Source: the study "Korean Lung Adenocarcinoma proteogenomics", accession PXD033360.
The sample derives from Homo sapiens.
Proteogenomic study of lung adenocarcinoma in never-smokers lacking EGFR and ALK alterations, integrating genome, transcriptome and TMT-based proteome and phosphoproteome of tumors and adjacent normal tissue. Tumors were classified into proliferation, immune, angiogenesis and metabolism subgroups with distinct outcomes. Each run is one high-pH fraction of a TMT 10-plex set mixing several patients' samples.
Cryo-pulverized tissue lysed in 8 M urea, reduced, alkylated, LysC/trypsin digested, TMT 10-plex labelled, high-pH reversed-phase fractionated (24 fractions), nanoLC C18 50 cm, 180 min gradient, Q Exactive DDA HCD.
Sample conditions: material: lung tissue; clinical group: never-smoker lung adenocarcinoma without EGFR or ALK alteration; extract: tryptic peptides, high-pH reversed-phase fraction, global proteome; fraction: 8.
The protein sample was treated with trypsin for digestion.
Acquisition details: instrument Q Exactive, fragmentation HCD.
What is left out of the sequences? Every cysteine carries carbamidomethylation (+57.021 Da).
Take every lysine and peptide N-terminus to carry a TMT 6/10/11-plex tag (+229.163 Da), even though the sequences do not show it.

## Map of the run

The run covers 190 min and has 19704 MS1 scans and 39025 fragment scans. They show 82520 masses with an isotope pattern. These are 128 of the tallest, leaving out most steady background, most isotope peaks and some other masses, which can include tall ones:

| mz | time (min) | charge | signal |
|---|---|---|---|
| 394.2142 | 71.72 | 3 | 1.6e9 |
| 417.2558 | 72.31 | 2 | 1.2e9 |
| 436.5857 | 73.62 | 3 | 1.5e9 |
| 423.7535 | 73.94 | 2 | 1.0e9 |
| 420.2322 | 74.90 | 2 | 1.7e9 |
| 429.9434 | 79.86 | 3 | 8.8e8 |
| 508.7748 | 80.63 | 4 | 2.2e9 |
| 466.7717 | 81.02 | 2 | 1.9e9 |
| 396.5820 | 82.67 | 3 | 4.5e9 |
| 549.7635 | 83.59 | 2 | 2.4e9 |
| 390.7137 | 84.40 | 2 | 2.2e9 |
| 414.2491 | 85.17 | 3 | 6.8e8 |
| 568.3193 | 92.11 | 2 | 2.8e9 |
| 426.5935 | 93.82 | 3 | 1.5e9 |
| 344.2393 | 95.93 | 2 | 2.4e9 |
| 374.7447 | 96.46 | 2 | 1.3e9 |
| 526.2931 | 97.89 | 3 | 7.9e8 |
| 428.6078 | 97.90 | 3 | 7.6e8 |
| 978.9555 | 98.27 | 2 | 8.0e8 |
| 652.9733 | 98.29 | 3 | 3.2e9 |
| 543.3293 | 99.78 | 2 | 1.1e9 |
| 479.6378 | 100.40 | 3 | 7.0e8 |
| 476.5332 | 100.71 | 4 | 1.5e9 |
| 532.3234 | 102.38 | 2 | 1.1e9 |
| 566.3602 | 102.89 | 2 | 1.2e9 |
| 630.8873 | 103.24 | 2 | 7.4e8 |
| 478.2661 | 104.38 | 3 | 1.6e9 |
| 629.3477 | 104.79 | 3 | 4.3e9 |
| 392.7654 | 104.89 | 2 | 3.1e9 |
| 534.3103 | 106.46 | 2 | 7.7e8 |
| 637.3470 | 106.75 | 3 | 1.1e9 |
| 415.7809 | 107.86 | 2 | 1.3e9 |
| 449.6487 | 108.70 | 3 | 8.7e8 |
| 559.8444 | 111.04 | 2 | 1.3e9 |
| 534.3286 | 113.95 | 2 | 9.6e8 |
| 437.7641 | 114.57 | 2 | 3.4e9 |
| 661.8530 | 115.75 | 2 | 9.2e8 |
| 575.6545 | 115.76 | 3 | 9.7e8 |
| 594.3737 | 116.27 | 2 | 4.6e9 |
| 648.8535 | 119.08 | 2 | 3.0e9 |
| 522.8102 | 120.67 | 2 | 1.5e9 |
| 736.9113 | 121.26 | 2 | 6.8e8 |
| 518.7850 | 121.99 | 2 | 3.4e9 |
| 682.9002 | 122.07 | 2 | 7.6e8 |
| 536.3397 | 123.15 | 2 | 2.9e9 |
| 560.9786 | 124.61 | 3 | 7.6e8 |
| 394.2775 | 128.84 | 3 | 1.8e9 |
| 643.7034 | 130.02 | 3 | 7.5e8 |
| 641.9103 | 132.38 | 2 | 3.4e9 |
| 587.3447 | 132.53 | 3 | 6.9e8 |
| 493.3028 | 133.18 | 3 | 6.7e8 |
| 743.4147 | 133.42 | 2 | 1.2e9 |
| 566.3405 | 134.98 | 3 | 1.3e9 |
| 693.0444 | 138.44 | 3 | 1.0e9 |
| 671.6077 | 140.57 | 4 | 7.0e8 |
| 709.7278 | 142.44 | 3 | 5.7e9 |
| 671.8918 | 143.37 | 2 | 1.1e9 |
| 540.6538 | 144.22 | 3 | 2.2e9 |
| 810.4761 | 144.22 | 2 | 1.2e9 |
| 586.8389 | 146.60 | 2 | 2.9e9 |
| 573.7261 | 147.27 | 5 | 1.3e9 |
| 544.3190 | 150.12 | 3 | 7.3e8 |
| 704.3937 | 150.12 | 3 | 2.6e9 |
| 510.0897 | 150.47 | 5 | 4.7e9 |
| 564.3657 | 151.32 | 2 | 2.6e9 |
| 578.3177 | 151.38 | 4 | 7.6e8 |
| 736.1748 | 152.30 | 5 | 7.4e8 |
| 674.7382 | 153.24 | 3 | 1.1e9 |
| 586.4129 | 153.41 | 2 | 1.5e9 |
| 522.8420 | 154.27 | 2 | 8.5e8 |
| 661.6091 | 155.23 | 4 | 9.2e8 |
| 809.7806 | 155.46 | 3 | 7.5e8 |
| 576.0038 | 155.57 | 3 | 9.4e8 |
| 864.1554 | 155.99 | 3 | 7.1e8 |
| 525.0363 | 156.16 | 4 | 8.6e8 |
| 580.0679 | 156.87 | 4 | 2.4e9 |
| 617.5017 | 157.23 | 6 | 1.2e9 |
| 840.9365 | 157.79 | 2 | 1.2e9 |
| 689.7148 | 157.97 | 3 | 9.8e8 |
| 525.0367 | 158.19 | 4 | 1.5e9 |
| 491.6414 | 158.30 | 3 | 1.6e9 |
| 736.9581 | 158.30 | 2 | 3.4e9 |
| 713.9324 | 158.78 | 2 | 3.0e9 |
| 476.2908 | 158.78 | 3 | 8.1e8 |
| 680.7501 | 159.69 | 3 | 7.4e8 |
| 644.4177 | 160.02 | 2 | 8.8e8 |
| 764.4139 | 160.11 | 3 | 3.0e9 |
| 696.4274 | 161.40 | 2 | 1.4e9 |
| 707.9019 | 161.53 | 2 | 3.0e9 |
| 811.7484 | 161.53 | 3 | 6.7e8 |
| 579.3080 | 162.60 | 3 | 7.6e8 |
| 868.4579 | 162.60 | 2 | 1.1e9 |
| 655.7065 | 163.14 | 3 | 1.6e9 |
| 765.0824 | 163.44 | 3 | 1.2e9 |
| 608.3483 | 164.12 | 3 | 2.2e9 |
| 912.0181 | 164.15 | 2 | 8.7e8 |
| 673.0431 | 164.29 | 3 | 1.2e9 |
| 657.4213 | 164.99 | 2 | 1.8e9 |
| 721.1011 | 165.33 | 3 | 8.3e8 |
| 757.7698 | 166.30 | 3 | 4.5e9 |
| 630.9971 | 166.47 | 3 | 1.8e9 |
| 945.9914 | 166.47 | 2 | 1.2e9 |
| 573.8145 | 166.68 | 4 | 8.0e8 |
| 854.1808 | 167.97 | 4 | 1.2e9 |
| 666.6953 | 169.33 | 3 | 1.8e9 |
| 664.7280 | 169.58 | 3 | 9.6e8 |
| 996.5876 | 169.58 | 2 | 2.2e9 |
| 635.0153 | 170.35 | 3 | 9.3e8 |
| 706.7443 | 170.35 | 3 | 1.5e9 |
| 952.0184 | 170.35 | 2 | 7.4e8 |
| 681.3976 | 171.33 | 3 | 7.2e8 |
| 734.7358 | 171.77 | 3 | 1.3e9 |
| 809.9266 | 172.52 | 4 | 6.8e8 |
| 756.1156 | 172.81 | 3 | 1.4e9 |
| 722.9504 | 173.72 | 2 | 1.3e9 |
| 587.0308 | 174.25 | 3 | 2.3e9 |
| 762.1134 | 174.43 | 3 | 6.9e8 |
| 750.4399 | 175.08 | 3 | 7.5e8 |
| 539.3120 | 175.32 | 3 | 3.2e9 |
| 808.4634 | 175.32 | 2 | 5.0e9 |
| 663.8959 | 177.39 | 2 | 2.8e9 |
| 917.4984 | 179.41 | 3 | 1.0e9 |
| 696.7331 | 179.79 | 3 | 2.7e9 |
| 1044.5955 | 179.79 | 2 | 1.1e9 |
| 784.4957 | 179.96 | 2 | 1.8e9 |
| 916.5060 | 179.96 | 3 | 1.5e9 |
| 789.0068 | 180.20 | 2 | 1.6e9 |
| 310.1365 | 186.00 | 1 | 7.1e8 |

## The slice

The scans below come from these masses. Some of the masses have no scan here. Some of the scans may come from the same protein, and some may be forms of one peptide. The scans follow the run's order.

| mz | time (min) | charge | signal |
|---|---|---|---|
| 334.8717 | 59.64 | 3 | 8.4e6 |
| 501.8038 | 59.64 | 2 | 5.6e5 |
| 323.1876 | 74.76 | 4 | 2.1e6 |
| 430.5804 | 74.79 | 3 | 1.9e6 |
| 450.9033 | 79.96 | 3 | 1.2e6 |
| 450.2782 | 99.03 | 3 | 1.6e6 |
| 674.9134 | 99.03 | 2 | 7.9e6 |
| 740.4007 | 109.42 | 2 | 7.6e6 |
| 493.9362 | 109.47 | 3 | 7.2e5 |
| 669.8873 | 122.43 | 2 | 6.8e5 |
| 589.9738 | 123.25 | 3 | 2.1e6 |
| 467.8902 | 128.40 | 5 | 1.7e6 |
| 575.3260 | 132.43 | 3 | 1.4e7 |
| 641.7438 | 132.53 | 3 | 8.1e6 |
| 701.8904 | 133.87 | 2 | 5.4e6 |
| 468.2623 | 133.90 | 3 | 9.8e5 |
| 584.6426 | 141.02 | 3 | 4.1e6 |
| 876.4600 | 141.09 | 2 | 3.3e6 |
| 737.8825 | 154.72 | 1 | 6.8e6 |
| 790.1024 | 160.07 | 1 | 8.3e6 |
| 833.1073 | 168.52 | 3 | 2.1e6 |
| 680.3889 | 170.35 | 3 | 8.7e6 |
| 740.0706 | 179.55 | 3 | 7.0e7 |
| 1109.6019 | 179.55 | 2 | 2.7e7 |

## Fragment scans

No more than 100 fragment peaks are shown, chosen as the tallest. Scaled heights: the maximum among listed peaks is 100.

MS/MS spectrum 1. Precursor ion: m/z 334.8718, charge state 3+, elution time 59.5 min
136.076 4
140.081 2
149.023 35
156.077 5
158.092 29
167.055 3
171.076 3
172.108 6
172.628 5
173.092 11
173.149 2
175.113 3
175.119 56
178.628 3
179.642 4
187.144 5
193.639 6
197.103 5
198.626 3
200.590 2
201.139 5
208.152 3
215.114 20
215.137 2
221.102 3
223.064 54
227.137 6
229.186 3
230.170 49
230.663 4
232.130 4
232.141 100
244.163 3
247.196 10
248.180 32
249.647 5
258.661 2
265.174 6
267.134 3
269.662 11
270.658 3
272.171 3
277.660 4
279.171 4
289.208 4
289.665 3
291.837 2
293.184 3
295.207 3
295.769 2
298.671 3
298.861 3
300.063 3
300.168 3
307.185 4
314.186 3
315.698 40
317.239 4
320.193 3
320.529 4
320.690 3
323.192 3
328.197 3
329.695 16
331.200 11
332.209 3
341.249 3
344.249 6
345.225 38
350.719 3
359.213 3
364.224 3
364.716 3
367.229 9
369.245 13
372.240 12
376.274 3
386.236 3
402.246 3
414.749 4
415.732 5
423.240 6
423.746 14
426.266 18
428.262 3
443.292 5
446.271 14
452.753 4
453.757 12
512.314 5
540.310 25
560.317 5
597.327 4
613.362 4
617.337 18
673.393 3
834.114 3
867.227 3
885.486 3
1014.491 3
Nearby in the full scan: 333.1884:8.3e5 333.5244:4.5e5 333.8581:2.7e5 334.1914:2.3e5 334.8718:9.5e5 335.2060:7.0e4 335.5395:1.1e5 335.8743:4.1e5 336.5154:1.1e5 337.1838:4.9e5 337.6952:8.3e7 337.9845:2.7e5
Putative IDs:
1. RGNTLGR (prob. 99%)
Protein: Endoplasmin (HSP90B1, P14625)
Explained peaks:
ion	m/z
y1	175.119
y2	232.141
y3	345.225
y4	446.271
y5	560.317
y6	617.337
b1(2+)	193.639
b2	443.292
b3(2+)	279.171
b4(2+)	329.695
b5(2+)	386.236
b6(2+)	414.749
y1-NH3	158.092
y2-NH3	215.114
y3-NH3	328.197
y4-H2O	428.262
y6-H2O(2+)	300.168
b2-NH3	426.266
b3-NH3	540.310
b3-NH3(2+)	270.658
b4-H2O(2+)	320.690
int. TL-CO	187.144
int. TL	215.137
intact tag	230.170

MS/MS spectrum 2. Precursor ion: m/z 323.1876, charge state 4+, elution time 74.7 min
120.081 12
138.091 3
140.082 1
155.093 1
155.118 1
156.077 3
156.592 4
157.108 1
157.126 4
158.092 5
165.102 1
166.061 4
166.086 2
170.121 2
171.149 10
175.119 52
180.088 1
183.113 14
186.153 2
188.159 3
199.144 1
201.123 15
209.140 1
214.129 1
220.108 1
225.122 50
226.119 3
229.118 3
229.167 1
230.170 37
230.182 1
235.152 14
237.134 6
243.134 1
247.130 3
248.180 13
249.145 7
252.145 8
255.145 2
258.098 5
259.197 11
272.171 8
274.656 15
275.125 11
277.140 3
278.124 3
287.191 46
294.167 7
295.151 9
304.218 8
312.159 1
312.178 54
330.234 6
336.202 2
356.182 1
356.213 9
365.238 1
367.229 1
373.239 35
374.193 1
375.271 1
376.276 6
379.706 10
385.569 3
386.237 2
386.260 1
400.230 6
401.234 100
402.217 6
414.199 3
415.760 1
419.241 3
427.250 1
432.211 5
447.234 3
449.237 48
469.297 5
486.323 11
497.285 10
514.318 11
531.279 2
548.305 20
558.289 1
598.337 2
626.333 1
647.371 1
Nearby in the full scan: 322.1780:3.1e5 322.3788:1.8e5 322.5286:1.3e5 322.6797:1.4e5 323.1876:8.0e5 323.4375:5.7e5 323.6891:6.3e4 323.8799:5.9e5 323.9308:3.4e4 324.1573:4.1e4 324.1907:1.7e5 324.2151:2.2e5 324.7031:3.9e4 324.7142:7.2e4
Putative IDs:
1. GNLEVVHHR (prob. 99%)
Protein: Elongator complex protein 1 (ELP1, O95163)
Explained peaks:
ion	m/z
y1	175.119
y2	312.178
y2(2+)	156.592
y3	449.237
y3(2+)	225.122
y4	548.305
y4(2+)	274.656
y5	647.371
b1	287.191
b2	401.234
b3	514.318
y1-H2O	157.108
y1-NH3	158.092
y2-H2O	294.167
y2-NH3	295.151
y3-NH3	432.211
y4-NH3	531.279
y6-H2O(2+)	379.706
b4-NH3	626.333
a1	259.197
a2	373.239
a3	486.323
int. VV-CO	171.149
int. VV	199.144
int. EV-CO	201.123
int. VH-CO	209.140
int. EV	229.118
int. VH	237.134
int. LE	243.134
int. HH-CO	247.130
int. HH	275.125
int. VVH	336.202
int. VHH	374.193
intact tag	230.170

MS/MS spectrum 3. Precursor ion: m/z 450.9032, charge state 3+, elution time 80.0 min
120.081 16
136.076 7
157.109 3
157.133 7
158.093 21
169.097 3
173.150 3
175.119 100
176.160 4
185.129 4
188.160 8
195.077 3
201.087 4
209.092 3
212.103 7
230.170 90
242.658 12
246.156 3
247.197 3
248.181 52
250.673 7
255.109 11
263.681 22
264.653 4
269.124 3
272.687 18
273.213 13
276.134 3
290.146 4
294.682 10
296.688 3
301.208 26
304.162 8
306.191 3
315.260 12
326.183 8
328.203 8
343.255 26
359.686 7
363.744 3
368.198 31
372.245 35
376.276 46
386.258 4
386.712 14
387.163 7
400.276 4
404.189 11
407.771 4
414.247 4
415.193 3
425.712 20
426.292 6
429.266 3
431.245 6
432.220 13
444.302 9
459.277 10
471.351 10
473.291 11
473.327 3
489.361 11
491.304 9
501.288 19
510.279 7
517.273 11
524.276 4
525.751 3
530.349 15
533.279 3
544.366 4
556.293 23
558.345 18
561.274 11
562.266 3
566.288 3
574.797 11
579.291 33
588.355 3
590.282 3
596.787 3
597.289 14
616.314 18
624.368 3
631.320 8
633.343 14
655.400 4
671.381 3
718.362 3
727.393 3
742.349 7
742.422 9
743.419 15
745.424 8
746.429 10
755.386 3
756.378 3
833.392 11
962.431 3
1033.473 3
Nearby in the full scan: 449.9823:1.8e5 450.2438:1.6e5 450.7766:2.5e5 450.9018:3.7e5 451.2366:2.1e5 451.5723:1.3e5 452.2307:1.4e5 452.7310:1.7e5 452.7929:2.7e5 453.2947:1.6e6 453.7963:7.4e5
Putative IDs:
1. AAEDRFQER (prob. 99%)
Protein: Isoform J of Kinesin light chain 1 (KLC1, Q07866-4) (or a close relative)
Explained peaks:
ion	m/z
y1	175.119
y2	304.162
y3	432.220
y4	579.291
y4(2+)	290.146
y5(2+)	368.198
y6(2+)	425.712
y8(2+)	525.751
b1	301.208
b2	372.245
b3	501.288
b4	616.314
b5(2+)	386.712
b7(2+)	524.276
y1-H2O	157.109
y1-NH3	158.093
y3-NH3	415.193
y4-H2O	561.274
y4-NH3	562.266
y5-NH3	718.362
y5-NH3(2+)	359.686
y6-NH3	833.392
y7-NH3	962.431
y8-NH3	1033.473
b5-NH3	755.386
a1	273.213
a3	473.291
imm. F	120.081
intact tag	230.170

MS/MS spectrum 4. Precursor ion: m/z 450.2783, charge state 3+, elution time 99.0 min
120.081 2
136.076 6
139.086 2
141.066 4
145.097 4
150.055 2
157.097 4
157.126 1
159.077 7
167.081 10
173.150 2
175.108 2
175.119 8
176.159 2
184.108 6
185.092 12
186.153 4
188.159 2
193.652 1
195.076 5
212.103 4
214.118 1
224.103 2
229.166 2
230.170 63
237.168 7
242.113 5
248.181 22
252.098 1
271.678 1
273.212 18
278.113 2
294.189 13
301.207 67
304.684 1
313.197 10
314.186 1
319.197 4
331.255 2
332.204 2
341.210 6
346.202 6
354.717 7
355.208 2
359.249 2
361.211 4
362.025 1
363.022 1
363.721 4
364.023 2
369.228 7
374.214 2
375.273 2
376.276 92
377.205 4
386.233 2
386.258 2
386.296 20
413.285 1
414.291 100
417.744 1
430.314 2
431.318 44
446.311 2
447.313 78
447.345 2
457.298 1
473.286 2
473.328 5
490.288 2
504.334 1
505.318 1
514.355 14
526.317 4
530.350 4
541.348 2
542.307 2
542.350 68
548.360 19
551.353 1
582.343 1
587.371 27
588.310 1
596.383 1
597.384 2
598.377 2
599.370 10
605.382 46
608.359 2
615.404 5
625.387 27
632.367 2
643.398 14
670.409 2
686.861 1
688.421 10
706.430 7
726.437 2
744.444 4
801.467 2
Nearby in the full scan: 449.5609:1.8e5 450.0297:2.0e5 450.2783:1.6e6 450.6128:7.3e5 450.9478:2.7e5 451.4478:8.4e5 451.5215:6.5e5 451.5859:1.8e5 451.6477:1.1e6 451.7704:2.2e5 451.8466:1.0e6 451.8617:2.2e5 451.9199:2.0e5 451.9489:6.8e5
Putative IDs:
1. ALQTTGTAK (prob. 99%)
Protein: Nuclear pore complex protein Nup98-Nup96 (NUP98, P52948)
Explained peaks:
ion	m/z
y1	376.276
y2	447.313
y3	548.360
y4	605.382
y5	706.430
b1	301.207
b2	414.291
b3	542.350
b4	643.398
b5	744.444
b6	801.467
y1-NH3	359.249
y3-H2O	530.350
y4-H2O	587.371
y4-H2O(2+)	294.189
y5-H2O	688.421
b4-H2O	625.387
b5-H2O	726.437
a1	273.212
a2	386.296
a3	514.355
a4	615.404
int. TG-H2O	141.066
int. TG	159.077
intact tag	230.170

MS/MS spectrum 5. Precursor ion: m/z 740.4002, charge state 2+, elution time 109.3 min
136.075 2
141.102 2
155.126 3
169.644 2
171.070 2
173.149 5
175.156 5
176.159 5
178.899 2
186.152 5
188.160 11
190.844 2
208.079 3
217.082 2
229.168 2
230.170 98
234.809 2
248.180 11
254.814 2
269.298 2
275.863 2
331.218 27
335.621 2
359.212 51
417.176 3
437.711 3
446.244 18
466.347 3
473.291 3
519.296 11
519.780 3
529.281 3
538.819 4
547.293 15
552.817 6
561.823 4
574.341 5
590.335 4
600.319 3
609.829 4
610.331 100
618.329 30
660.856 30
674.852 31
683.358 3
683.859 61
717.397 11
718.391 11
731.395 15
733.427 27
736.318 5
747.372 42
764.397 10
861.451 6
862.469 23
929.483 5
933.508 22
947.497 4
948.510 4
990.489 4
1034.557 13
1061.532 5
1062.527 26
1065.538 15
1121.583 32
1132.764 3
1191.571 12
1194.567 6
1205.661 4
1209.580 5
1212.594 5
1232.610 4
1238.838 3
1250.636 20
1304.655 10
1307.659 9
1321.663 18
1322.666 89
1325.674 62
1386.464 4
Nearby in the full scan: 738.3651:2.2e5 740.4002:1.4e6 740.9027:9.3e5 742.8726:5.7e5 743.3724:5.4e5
Putative IDs:
1. ESTAEKDEL (prob. 99%)
Protein: Endoplasmin (HSP90B1, P14625) (or a close relative)
Explained peaks:
ion	m/z
y4	733.427
y5	862.469
y6	933.508
y7	1034.557
y8	1121.583
b1	359.212
b2	446.244
b3	547.293
b4	618.329
b5	747.372
b6(2+)	552.817
b7(2+)	610.331
b8(2+)	674.852
b3-H2O	529.281
b4-H2O	600.319
a1	331.218
a3	519.296
a4	590.335
precursor-H2O(2+)	731.395
int. KD	473.291
intact tag	230.170

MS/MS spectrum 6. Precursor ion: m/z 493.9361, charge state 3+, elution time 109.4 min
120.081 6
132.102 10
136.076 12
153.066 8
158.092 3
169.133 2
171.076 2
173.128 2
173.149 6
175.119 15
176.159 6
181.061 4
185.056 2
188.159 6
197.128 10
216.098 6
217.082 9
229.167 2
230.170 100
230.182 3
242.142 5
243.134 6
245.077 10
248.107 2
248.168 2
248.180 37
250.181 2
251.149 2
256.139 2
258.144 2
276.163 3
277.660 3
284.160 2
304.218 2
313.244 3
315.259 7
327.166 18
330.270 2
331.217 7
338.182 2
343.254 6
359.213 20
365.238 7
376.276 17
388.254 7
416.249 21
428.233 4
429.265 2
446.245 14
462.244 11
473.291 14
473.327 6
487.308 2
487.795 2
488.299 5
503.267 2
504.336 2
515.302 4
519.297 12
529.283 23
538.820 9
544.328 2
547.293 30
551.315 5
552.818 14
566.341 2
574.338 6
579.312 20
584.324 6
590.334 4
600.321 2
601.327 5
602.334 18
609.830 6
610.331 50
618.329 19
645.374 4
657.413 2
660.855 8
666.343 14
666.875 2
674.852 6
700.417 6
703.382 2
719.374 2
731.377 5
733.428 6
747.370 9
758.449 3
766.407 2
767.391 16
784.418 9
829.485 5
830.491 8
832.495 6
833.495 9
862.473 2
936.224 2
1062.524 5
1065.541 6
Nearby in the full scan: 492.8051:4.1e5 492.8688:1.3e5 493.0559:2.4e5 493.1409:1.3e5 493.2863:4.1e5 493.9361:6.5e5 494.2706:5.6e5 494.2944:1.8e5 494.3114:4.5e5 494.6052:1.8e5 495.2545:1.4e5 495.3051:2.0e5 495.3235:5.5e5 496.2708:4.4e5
The same neutral mass as scan 5, at another charge and at about the same time. Shared peaks include that scan's b3, b4, b5, b6(2+), b7(2+), b8(2+), y4 and y5.
Putative IDs:
1. ESTAEKDEL (prob. 99%)
Protein: Endoplasmin (HSP90B1, P14625) (or a close relative)
Explained peaks:
ion	m/z
y1	132.102
y4	733.428
y5	862.473
b1	359.213
b2	446.245
b3	547.293
b4	618.329
b5	747.370
b6(2+)	552.818
b7(2+)	610.331
b8(2+)	674.852
y2-H2O	243.134
b2-H2O	428.233
b3-H2O	529.283
b4-H2O	600.321
b7-H2O(2+)	601.327
b8-NH3(2+)	666.343
a1	331.217
a3	519.297
a4	590.334
a5	719.374
int. EKD-H2O	584.324
int. EKD	602.334
int. EKDE	731.377
intact tag	230.170

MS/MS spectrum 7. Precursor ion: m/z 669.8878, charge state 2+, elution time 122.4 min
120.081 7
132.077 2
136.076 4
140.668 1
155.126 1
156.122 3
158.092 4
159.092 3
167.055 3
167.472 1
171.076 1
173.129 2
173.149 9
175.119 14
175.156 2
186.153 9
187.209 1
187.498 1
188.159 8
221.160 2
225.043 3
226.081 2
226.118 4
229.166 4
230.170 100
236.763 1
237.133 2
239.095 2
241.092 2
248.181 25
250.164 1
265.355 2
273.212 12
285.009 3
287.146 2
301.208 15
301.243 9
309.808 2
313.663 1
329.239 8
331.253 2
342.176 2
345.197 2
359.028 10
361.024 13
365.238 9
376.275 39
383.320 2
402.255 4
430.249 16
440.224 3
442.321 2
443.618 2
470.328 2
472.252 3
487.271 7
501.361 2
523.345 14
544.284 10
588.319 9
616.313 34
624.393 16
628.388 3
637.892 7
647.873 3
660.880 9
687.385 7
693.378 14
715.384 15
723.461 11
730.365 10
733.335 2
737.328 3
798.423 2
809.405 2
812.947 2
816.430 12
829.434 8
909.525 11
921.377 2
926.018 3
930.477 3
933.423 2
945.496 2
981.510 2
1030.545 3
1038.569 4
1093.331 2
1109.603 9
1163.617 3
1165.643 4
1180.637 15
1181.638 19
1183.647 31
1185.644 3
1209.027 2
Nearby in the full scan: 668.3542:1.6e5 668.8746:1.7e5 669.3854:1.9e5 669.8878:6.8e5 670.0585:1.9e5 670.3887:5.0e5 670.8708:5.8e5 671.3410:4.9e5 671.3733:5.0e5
Putative IDs:
1. AEGEVTFK (prob. 99%)
Protein: Endoplasmin (HSP90B1, P14625) (or a close relative)
Explained peaks:
ion	m/z
y1	376.275
y2	523.345
y3	624.393
y4	723.461
y6	909.525
y7	1038.569
b1	301.208
b2	430.249
b3	487.271
b4	616.313
b5	715.384
b6	816.430
b6-H2O	798.423
b7-H2O	945.496
a1	273.212
a2	402.255
a4	588.319
a5	687.385
precursor-H2O(2+)	660.880
imm. F	120.081
intact tag	230.170

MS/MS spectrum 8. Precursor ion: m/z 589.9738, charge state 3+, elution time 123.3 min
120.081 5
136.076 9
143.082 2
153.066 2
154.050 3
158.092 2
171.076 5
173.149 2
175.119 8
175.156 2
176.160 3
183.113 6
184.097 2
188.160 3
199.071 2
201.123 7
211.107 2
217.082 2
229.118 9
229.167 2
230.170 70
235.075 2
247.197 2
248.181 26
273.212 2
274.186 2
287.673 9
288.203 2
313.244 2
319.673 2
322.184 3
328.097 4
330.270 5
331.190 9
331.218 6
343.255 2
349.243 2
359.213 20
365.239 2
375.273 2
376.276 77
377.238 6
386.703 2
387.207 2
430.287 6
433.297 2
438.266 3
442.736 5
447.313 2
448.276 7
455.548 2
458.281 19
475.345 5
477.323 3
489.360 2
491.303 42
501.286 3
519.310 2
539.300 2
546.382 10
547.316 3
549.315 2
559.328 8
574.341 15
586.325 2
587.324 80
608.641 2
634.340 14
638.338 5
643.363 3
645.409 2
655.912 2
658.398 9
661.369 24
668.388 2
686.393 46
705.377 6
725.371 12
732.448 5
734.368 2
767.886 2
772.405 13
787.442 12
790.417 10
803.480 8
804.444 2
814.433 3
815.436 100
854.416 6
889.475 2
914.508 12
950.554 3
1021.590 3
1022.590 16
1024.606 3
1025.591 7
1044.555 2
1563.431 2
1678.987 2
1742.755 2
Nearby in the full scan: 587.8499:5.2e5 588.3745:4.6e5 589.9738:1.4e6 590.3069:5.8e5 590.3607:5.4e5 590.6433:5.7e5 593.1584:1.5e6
Putative IDs:
1. EVEVEVESM(ox)DK (prob. 99%)
Protein: Staphylococcal nuclease domain-containing protein 1 (SND1, Q7KZF4)
Explained peaks:
ion	m/z
y1	376.276
y2	491.303
y3	638.338
y3(2+)	319.673
y4	725.371
y5	854.416
b1	359.213
b2	458.281
b3	587.324
b4	686.393
b5	815.436
b6	914.508
y3-CH4SO	574.341
y3-CH4SO(2+)	287.673
y4-CH4SO	661.369
y5-CH4SO	790.417
b4-H2O	668.388
a1	331.218
a2	430.287
a3	559.328
a4	658.398
a5	787.442
int. ES-H2O	199.071
int. VE-CO	201.123
int. VE-H2O	211.107
int. ES	217.082
int. VE	229.118
int. SM(ox)	235.075
intact tag	230.170

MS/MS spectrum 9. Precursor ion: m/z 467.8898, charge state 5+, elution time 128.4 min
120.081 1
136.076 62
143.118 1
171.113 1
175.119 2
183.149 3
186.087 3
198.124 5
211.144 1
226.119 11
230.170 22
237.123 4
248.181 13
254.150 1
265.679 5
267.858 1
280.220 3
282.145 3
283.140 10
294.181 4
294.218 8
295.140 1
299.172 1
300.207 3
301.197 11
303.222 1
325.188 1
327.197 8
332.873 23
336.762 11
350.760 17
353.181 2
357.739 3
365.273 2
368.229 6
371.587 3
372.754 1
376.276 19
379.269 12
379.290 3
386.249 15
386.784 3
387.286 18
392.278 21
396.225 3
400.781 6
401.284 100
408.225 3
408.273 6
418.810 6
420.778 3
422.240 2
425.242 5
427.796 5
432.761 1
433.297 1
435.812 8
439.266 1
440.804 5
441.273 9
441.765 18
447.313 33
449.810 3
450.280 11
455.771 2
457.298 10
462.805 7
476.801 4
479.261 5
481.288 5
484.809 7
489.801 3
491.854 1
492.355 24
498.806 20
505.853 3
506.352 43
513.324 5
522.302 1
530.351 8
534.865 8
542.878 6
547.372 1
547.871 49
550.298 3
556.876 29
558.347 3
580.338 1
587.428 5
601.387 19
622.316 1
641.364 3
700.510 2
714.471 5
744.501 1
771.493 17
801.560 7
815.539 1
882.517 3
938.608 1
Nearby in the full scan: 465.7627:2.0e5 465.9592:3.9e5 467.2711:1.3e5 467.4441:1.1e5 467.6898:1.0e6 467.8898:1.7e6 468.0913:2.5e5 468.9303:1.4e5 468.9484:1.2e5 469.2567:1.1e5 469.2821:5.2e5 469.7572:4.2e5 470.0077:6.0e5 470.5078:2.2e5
Putative IDs:
1. KLTPITYPQGLAM(ox)AK (prob. 85%)
Protein: Ras-related C3 botulinum toxin substrate 1 (RAC1, P63000)
Explained peaks:
ion	m/z
y1	376.276
y2	447.313
b1	587.428
b1(2+)	294.218
b2	700.510
b2(2+)	350.760
b3	801.560
b3(2+)	401.284
b4(2+)	449.810
b5(2+)	506.352
b6(2+)	556.876
y3-CH4SO	530.351
y4-CH4SO	601.387
y5-CH4SO	714.471
y6-CH4SO	771.493
b3-H2O(2+)	392.278
b4-H2O(2+)	440.804
b6-H2O(2+)	547.871
int. GL-CO	143.118
int. GL	171.113
int. PI-CO	183.149
int. QG	186.087
int. PQ-CO	198.124
int. PI	211.144
int. PQ	226.119
int. PQG	283.140
int. QGL	299.172
int. PQGL	396.225
imm. Y	136.076
intact tag	230.170

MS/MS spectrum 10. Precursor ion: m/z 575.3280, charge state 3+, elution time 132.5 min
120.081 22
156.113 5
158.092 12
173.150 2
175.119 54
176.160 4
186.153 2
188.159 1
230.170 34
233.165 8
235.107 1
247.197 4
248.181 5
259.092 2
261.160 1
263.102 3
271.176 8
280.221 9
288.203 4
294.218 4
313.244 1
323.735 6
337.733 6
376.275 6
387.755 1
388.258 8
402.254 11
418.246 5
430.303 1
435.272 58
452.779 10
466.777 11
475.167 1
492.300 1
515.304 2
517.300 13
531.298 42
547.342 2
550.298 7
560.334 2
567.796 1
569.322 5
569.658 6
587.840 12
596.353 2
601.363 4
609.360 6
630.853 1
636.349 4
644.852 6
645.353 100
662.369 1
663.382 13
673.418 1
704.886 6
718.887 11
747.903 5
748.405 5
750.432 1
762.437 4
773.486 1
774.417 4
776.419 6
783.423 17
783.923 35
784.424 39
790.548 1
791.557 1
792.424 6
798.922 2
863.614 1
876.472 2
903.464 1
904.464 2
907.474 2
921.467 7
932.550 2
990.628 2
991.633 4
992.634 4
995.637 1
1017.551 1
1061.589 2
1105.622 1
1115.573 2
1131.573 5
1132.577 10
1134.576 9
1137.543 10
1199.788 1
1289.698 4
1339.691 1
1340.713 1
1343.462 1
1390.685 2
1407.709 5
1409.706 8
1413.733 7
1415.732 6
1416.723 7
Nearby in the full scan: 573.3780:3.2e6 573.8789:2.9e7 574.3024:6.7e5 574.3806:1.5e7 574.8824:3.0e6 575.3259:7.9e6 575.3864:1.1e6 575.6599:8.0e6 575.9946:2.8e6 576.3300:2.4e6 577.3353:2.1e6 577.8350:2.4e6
Putative IDs:
1. KSEEEIDFLR (prob. 99%)
Protein: Eukaryotic translation initiation factor 3 subunit L (EIF3L, Q9Y262)
Explained peaks:
ion	m/z
y1	175.119
y2	288.203
y3	435.272
y4	550.298
y5	663.382
y6	792.424
y7	921.467
y9	1137.543
b1(2+)	294.218
b2(2+)	337.733
b3(2+)	402.254
b4	932.550
b4(2+)	466.777
b5	1061.589
b5(2+)	531.298
b6(2+)	587.840
b7	1289.698
b7(2+)	645.353
b8(2+)	718.887
y1-NH3	158.092
y2-NH3	271.176
y3-NH3	418.246
y6-H2O	774.417
y7-H2O	903.464
b7-H2O(2+)	636.349
precursor-H2O(3+)	569.322
int. FL-CO	233.165
int. DF-CO	235.107
int. EE	259.092
int. FL	261.160
int. DF	263.102
int. SEEE	475.167
imm. F	120.081
intact tag	230.170
precursor-H2O(3+) isotope	569.658

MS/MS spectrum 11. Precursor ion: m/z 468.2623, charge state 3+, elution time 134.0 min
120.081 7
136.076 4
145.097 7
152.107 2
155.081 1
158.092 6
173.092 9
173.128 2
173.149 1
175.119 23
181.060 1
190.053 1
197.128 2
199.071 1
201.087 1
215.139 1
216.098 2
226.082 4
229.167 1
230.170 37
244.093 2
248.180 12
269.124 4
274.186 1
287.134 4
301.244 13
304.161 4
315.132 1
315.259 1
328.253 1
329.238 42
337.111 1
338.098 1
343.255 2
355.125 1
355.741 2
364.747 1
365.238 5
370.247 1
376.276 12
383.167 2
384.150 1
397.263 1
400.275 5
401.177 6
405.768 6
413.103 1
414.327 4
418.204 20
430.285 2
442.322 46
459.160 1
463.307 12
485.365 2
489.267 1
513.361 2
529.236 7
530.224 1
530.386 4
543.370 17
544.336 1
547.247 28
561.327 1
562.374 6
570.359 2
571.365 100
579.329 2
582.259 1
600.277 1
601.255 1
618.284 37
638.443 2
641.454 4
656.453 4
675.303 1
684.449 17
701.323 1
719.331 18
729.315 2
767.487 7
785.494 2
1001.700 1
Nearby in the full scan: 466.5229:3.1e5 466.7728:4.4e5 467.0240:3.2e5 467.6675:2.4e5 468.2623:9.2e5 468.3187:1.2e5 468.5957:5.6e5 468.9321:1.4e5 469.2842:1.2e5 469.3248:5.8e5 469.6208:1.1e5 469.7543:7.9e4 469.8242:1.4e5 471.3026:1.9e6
Putative IDs:
1. VLELTAENER (prob. 99%)
Protein: CCAAT/enhancer-binding protein beta (CEBPB, P17676)
Explained peaks:
ion	m/z
y1	175.119
y2	304.161
y3	418.204
y4	547.247
y5	618.284
y6	719.331
b1	329.238
b2	442.322
b3	571.365
b4	684.449
b5	785.494
y1-NH3	158.092
y2-NH3	287.134
y3-NH3	401.177
y4-H2O	529.236
y4-NH3	530.224
y5-H2O	600.277
y5-NH3	601.255
y6-H2O	701.323
b5-H2O	767.487
a1	301.244
a2	414.327
a3	543.370
a4	656.453
int. TA-CO	145.097
int. TA-H2O	155.081
int. TA	173.092
int. LT-H2O	197.128
int. AE	201.087
int. LT	215.139
int. EN-CO	216.098
int. EN-H2O	226.082
int. EN	244.093
int. AEN	315.132
intact tag	230.170

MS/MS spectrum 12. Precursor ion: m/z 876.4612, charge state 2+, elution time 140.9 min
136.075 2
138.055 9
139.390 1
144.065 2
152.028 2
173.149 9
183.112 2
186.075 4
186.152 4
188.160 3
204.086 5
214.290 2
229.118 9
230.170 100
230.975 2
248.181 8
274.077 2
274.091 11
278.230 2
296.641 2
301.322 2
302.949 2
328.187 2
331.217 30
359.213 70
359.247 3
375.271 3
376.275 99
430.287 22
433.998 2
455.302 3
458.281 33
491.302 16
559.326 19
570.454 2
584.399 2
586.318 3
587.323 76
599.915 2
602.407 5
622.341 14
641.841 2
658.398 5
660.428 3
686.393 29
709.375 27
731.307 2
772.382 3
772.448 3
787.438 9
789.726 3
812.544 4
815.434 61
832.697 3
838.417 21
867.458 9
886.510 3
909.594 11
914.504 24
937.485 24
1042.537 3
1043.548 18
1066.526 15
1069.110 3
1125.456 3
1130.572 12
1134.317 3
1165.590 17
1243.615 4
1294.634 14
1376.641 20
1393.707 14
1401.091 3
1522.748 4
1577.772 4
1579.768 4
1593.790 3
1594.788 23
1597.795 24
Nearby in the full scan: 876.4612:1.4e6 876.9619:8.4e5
Against scan 8, this peptide measures about 15.99 Da lighter. The peaks in common include that scan's b1, b2, b3, b4, b5, b6, y1 and y2. Moved by the same mass: that scan's y3 to 622.341, y4 to 709.375, y5 to 838.417.
Putative IDs:
1. EVEVEVESMDK (prob. 99%)
Protein: Staphylococcal nuclease domain-containing protein 1 (SND1, Q7KZF4)
Explained peaks:
ion	m/z
y1	376.275
y2	491.302
y3	622.341
y4	709.375
y5	838.417
y6	937.485
y7	1066.526
y8	1165.590
y9	1294.634
y10	1393.707
b1	359.213
b2	458.281
b3	587.323
b4	686.393
b5	815.434
b6	914.504
b7	1043.548
b8	1130.572
b10	1376.641
y1-NH3	359.247
b9-H2O	1243.615
a1	331.217
a2	430.287
a3	559.326
a4	658.398
a5	787.438
a6	886.510
precursor-H2O(2+)	867.458
int. VE	229.118
int. VEV	328.187
intact tag	230.170

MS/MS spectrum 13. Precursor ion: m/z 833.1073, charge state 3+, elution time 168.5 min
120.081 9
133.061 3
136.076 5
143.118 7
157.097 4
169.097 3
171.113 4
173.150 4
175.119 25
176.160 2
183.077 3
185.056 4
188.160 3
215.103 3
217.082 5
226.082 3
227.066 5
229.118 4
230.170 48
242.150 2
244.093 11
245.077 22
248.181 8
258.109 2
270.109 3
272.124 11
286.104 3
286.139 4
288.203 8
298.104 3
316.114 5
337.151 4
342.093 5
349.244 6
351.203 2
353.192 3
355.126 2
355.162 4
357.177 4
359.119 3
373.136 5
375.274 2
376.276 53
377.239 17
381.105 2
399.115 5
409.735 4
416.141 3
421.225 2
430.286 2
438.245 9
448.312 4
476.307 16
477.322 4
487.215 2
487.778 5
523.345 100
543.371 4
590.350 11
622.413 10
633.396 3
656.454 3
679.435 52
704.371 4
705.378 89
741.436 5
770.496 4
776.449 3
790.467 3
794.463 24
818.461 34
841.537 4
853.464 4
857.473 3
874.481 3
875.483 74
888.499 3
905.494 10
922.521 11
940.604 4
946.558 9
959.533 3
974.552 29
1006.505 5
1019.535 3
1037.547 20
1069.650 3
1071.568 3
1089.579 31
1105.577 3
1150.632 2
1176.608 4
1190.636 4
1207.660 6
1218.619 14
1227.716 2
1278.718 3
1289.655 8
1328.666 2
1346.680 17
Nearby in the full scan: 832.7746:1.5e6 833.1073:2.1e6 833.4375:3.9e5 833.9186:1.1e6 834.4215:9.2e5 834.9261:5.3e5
Putative IDs:
1. FVNDLGVDEAGIDQDGVFK picked at isotope +1 (prob. 99%)
Protein: Ubiquitin-protein ligase E3B (UBE3B, Q7Z3V4)
Explained peaks:
ion	m/z
y1	376.276
y2	523.345
y3	622.413
y4	679.435
y5	794.463
y6	922.521
y7	1037.547
y8	1150.632
y9	1207.660
y11(2+)	704.371
b1	377.239
b2	476.307
b3	590.350
b4	705.378
b5	818.461
b6	875.483
b7	974.552
b8	1089.579
b9	1218.619
b10	1289.655
b11	1346.680
y5-H2O	776.449
y6-NH3	905.494
y7-H2O	1019.535
y9-NH3	1190.636
b6-H2O	857.473
b8-H2O	1071.568
b11-H2O	1328.666
a1	349.244
a2	448.312
a5	790.467
a7	946.558
int. LG-CO	143.118
int. GV	157.097
int. LG	171.113
int. VD	215.103
int. DE-CO	217.082
int. DE-H2O	227.066
int. DL	229.118
int. AGI	242.150
int. DQ	244.093
int. DE	245.077
int. EAG	258.109
int. GVD	272.124
int. DLG	286.139
int. DEA-H2O	298.104
int. DEA	316.114
int. IDQ	357.177
int. DQD	359.119
int. DEAG	373.136
int. DQDG	416.141
imm. F	120.081
intact tag	230.170

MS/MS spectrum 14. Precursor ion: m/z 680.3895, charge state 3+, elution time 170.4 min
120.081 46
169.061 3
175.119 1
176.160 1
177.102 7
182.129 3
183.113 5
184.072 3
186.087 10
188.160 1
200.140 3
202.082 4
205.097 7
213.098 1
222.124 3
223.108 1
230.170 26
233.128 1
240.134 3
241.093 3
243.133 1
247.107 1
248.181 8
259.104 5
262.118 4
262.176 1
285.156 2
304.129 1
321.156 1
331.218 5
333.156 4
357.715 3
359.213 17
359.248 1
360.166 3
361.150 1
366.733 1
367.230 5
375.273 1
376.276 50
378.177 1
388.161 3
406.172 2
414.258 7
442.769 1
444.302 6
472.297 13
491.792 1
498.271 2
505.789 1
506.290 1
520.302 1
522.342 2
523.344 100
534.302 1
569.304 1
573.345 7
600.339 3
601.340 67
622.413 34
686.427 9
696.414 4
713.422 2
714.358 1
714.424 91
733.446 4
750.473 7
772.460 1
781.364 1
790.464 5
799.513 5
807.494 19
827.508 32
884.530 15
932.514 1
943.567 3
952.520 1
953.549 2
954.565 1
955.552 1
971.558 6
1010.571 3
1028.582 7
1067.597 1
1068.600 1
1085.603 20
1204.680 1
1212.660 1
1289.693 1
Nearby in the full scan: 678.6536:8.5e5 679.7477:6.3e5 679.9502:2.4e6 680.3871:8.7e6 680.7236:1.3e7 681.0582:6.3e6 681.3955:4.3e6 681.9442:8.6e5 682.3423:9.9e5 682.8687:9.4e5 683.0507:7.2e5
Putative IDs:
1. EIELIGSGGFGQVFK (prob. 99%)
Protein: Interferon-induced, double-stranded RNA-activated protein kinase (EIF2AK2, P19525)
Explained peaks:
ion	m/z
y1	376.276
y2	523.344
y2(2+)	262.176
y3	622.413
y4	750.473
y5	807.494
y6	954.565
y7(2+)	506.290
y8	1068.600
y10	1212.660
b1	359.213
b2	472.297
b3	601.340
b4	714.424
b5	827.508
b6	884.530
b7	971.558
b8	1028.582
b9	1085.603
b11	1289.693
y1-NH3	359.248
y4-NH3	733.446
y4-NH3(2+)	367.230
y5-NH3	790.464
b4-H2O	696.414
b7-H2O	953.549
b8-H2O	1010.571
b9-H2O	1067.597
a1	331.218
a2	444.302
a3	573.345
a4	686.427
a5	799.513
a7	943.567
int. GF-CO	177.102
int. GSG-H2O	184.072
int. GQ	186.087
int. GSG	202.082
int. GF	205.097
int. IE	243.133
int. GSGG	259.104
int. GGF	262.118
int. GQV	285.156
int. FGQ	333.156
imm. F	120.081
intact tag	230.170

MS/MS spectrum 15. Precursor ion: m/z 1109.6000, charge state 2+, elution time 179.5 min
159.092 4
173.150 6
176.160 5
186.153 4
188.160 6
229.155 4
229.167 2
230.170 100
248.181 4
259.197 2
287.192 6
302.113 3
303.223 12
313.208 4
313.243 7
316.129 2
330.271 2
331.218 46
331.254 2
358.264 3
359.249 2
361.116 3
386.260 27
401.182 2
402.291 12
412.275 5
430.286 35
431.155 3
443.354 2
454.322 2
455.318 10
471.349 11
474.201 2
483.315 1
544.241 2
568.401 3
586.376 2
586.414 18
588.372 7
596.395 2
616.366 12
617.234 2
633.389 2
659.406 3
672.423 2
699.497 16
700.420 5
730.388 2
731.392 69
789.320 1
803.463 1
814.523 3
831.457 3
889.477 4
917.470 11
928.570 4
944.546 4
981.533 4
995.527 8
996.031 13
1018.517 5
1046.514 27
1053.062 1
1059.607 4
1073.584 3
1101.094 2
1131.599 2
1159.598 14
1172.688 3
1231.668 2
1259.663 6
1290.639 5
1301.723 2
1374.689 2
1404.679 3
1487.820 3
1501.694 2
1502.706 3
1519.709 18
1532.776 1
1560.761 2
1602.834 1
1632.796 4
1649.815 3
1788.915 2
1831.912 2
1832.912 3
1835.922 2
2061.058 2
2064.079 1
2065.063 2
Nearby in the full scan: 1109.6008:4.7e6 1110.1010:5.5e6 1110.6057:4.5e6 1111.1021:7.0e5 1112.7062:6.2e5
Putative IDs:
1. TVWDWELMNDIKPI (prob. 99%)
Protein: Endoplasmin (HSP90B1, P14625)
Explained peaks:
ion	m/z
y2	229.155
y3	586.414
y4	699.497
y5	814.523
y6	928.570
y7	1059.607
y8	1172.688
y9	1301.723
y10	1487.820
y11	1602.834
y12	1788.915
b1	331.218
b2	430.286
b3	616.366
b4	731.392
b5	917.470
b6	1046.514
b7	1159.598
b8	1290.639
b9	1404.679
b10	1519.709
b11	1632.796
b12(2+)	995.527
y3-H2O	568.401
b2-H2O	412.275
b10-H2O	1501.694
a1	303.223
a2	402.291
a3	588.372
a5	889.477
a6	1018.517
a7	1131.599
precursor-NH3(2+)	1101.094
int. WD	302.113
int. WE	316.129
int. MND	361.116
int. VWD	401.182
int. DWE	431.155
int. IK-CO	443.354
int. KP	455.318
int. IK	471.349
int. LMND	474.201
int. DWEL	544.241
int. DIK	586.376
int. WDWE	617.234
int. NDIK	700.420
imm. W	159.092
intact tag	230.170
b12(2+) isotope	996.031
b10-H2O isotope	1502.706

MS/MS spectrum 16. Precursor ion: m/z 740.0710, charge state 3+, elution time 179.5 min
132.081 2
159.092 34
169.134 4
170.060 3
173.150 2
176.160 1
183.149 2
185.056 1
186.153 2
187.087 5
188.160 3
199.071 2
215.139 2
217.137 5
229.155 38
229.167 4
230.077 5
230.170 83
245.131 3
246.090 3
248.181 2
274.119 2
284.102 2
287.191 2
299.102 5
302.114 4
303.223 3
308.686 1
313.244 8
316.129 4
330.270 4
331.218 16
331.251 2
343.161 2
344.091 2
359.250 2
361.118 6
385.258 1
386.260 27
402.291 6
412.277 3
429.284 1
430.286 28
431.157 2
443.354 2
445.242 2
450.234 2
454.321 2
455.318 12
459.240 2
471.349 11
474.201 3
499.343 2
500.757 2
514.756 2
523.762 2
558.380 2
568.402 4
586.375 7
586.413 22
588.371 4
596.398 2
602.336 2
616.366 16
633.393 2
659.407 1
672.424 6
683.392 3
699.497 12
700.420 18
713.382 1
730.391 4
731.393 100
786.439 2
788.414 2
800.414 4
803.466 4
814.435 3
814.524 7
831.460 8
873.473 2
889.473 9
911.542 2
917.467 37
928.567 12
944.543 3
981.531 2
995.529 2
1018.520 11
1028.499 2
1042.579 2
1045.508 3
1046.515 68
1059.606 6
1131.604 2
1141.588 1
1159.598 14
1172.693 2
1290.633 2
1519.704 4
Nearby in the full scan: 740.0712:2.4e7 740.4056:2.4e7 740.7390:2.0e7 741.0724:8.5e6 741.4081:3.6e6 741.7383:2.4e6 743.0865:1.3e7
Same neutral mass as scan 15, in a different charge state and at about the same time. The peaks in common include scan 15's b12(2+), y2, y3, y4, y5, y6, y7 and y8.
Putative IDs:
1. TVWDWELMNDIKPI (prob. 99%)
Protein: Endoplasmin (HSP90B1, P14625)
Explained peaks:
ion	m/z
y2	229.155
y3	586.413
y4	699.497
y5	814.524
y6	928.567
y7	1059.606
y8	1172.693
b1	331.218
b2	430.286
b3	616.366
b4	731.393
b5	917.467
b6	1046.515
b7	1159.598
b8	1290.633
b10	1519.704
b12(2+)	995.529
y3-H2O	568.402
y6-NH3	911.542
y7-NH3	1042.579
b2-H2O	412.277
b4-H2O	713.382
b6-H2O	1028.499
b7-H2O	1141.588
a1	303.223
a2	402.291
a3	588.371
a5	889.473
a6	1018.520
a7	1131.604
int. LM-CO	217.137
int. ND	230.077
int. LM	245.131
int. MN	246.090
int. WD-CO	274.119
int. WD	302.114
int. WE	316.129
int. NDI	343.161
int. MND	361.118
int. DWE	431.157
int. IK-CO	443.354
int. KP	455.318
int. IK	471.349
int. LMND	474.201
int. DIK	586.375
int. NDIK	700.420
imm. W	159.092
intact tag	230.170

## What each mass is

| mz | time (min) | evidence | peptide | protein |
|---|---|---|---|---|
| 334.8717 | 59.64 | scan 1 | RGNTLGR | HSP90B1 |
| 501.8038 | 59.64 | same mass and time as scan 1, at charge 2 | RGNTLGR | HSP90B1 |
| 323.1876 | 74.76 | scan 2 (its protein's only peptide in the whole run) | GNLEVVHHR | ELP1 (rests on one peptide) |
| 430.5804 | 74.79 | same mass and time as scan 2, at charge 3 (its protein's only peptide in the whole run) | GNLEVVHHR | ELP1 (rests on one peptide) |
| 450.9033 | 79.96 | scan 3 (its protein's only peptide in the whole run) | AAEDRFQER | KLC1 (or a close relative) (rests on one peptide) |
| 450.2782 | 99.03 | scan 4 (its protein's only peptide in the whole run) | ALQTTGTAK | NUP98 (rests on one peptide) |
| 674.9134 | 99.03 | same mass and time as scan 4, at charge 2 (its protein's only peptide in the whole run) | ALQTTGTAK | NUP98 (rests on one peptide) |
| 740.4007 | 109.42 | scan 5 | ESTAEKDEL | HSP90B1 (or a close relative) |
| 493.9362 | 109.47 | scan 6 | ESTAEKDEL | HSP90B1 (or a close relative) |
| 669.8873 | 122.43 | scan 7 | AEGEVTFK | HSP90B1 (or a close relative) |
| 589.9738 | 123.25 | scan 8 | EVEVEVESM(ox)DK | SND1 |
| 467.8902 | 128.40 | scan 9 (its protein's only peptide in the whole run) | KLTPITYPQGLAM(ox)AK | RAC1 (rests on one peptide) |
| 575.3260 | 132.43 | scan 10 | KSEEEIDFLR | EIF3L |
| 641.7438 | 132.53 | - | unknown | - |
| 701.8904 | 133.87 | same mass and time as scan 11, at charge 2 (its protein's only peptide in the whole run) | VLELTAENER | CEBPB (rests on one peptide) |
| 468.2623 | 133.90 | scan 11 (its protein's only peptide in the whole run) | VLELTAENER | CEBPB (rests on one peptide) |
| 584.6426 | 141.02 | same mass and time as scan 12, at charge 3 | EVEVEVESMDK | SND1 |
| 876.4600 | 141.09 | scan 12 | EVEVEVESMDK | SND1 |
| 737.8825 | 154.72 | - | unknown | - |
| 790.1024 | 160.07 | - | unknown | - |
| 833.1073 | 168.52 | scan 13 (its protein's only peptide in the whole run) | FVNDLGVDEAGIDQDGVFK picked at isotope +1 | UBE3B (rests on one peptide) |
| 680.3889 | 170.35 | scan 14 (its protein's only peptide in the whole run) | EIELIGSGGFGQVFK | EIF2AK2 (rests on one peptide) |
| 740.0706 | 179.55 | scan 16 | TVWDWELMNDIKPI | HSP90B1 |
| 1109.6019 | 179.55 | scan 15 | TVWDWELMNDIKPI | HSP90B1 |

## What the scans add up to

- Scans 1, 5, 6, 7, 15 and 16: 4 peptides of Endoplasmin (HSP90B1, P14625). These scans cover residues 237-243, 329-342, 377-384 and 795-803 of its 803 residues. 2 of the peptides could also come from a close relative.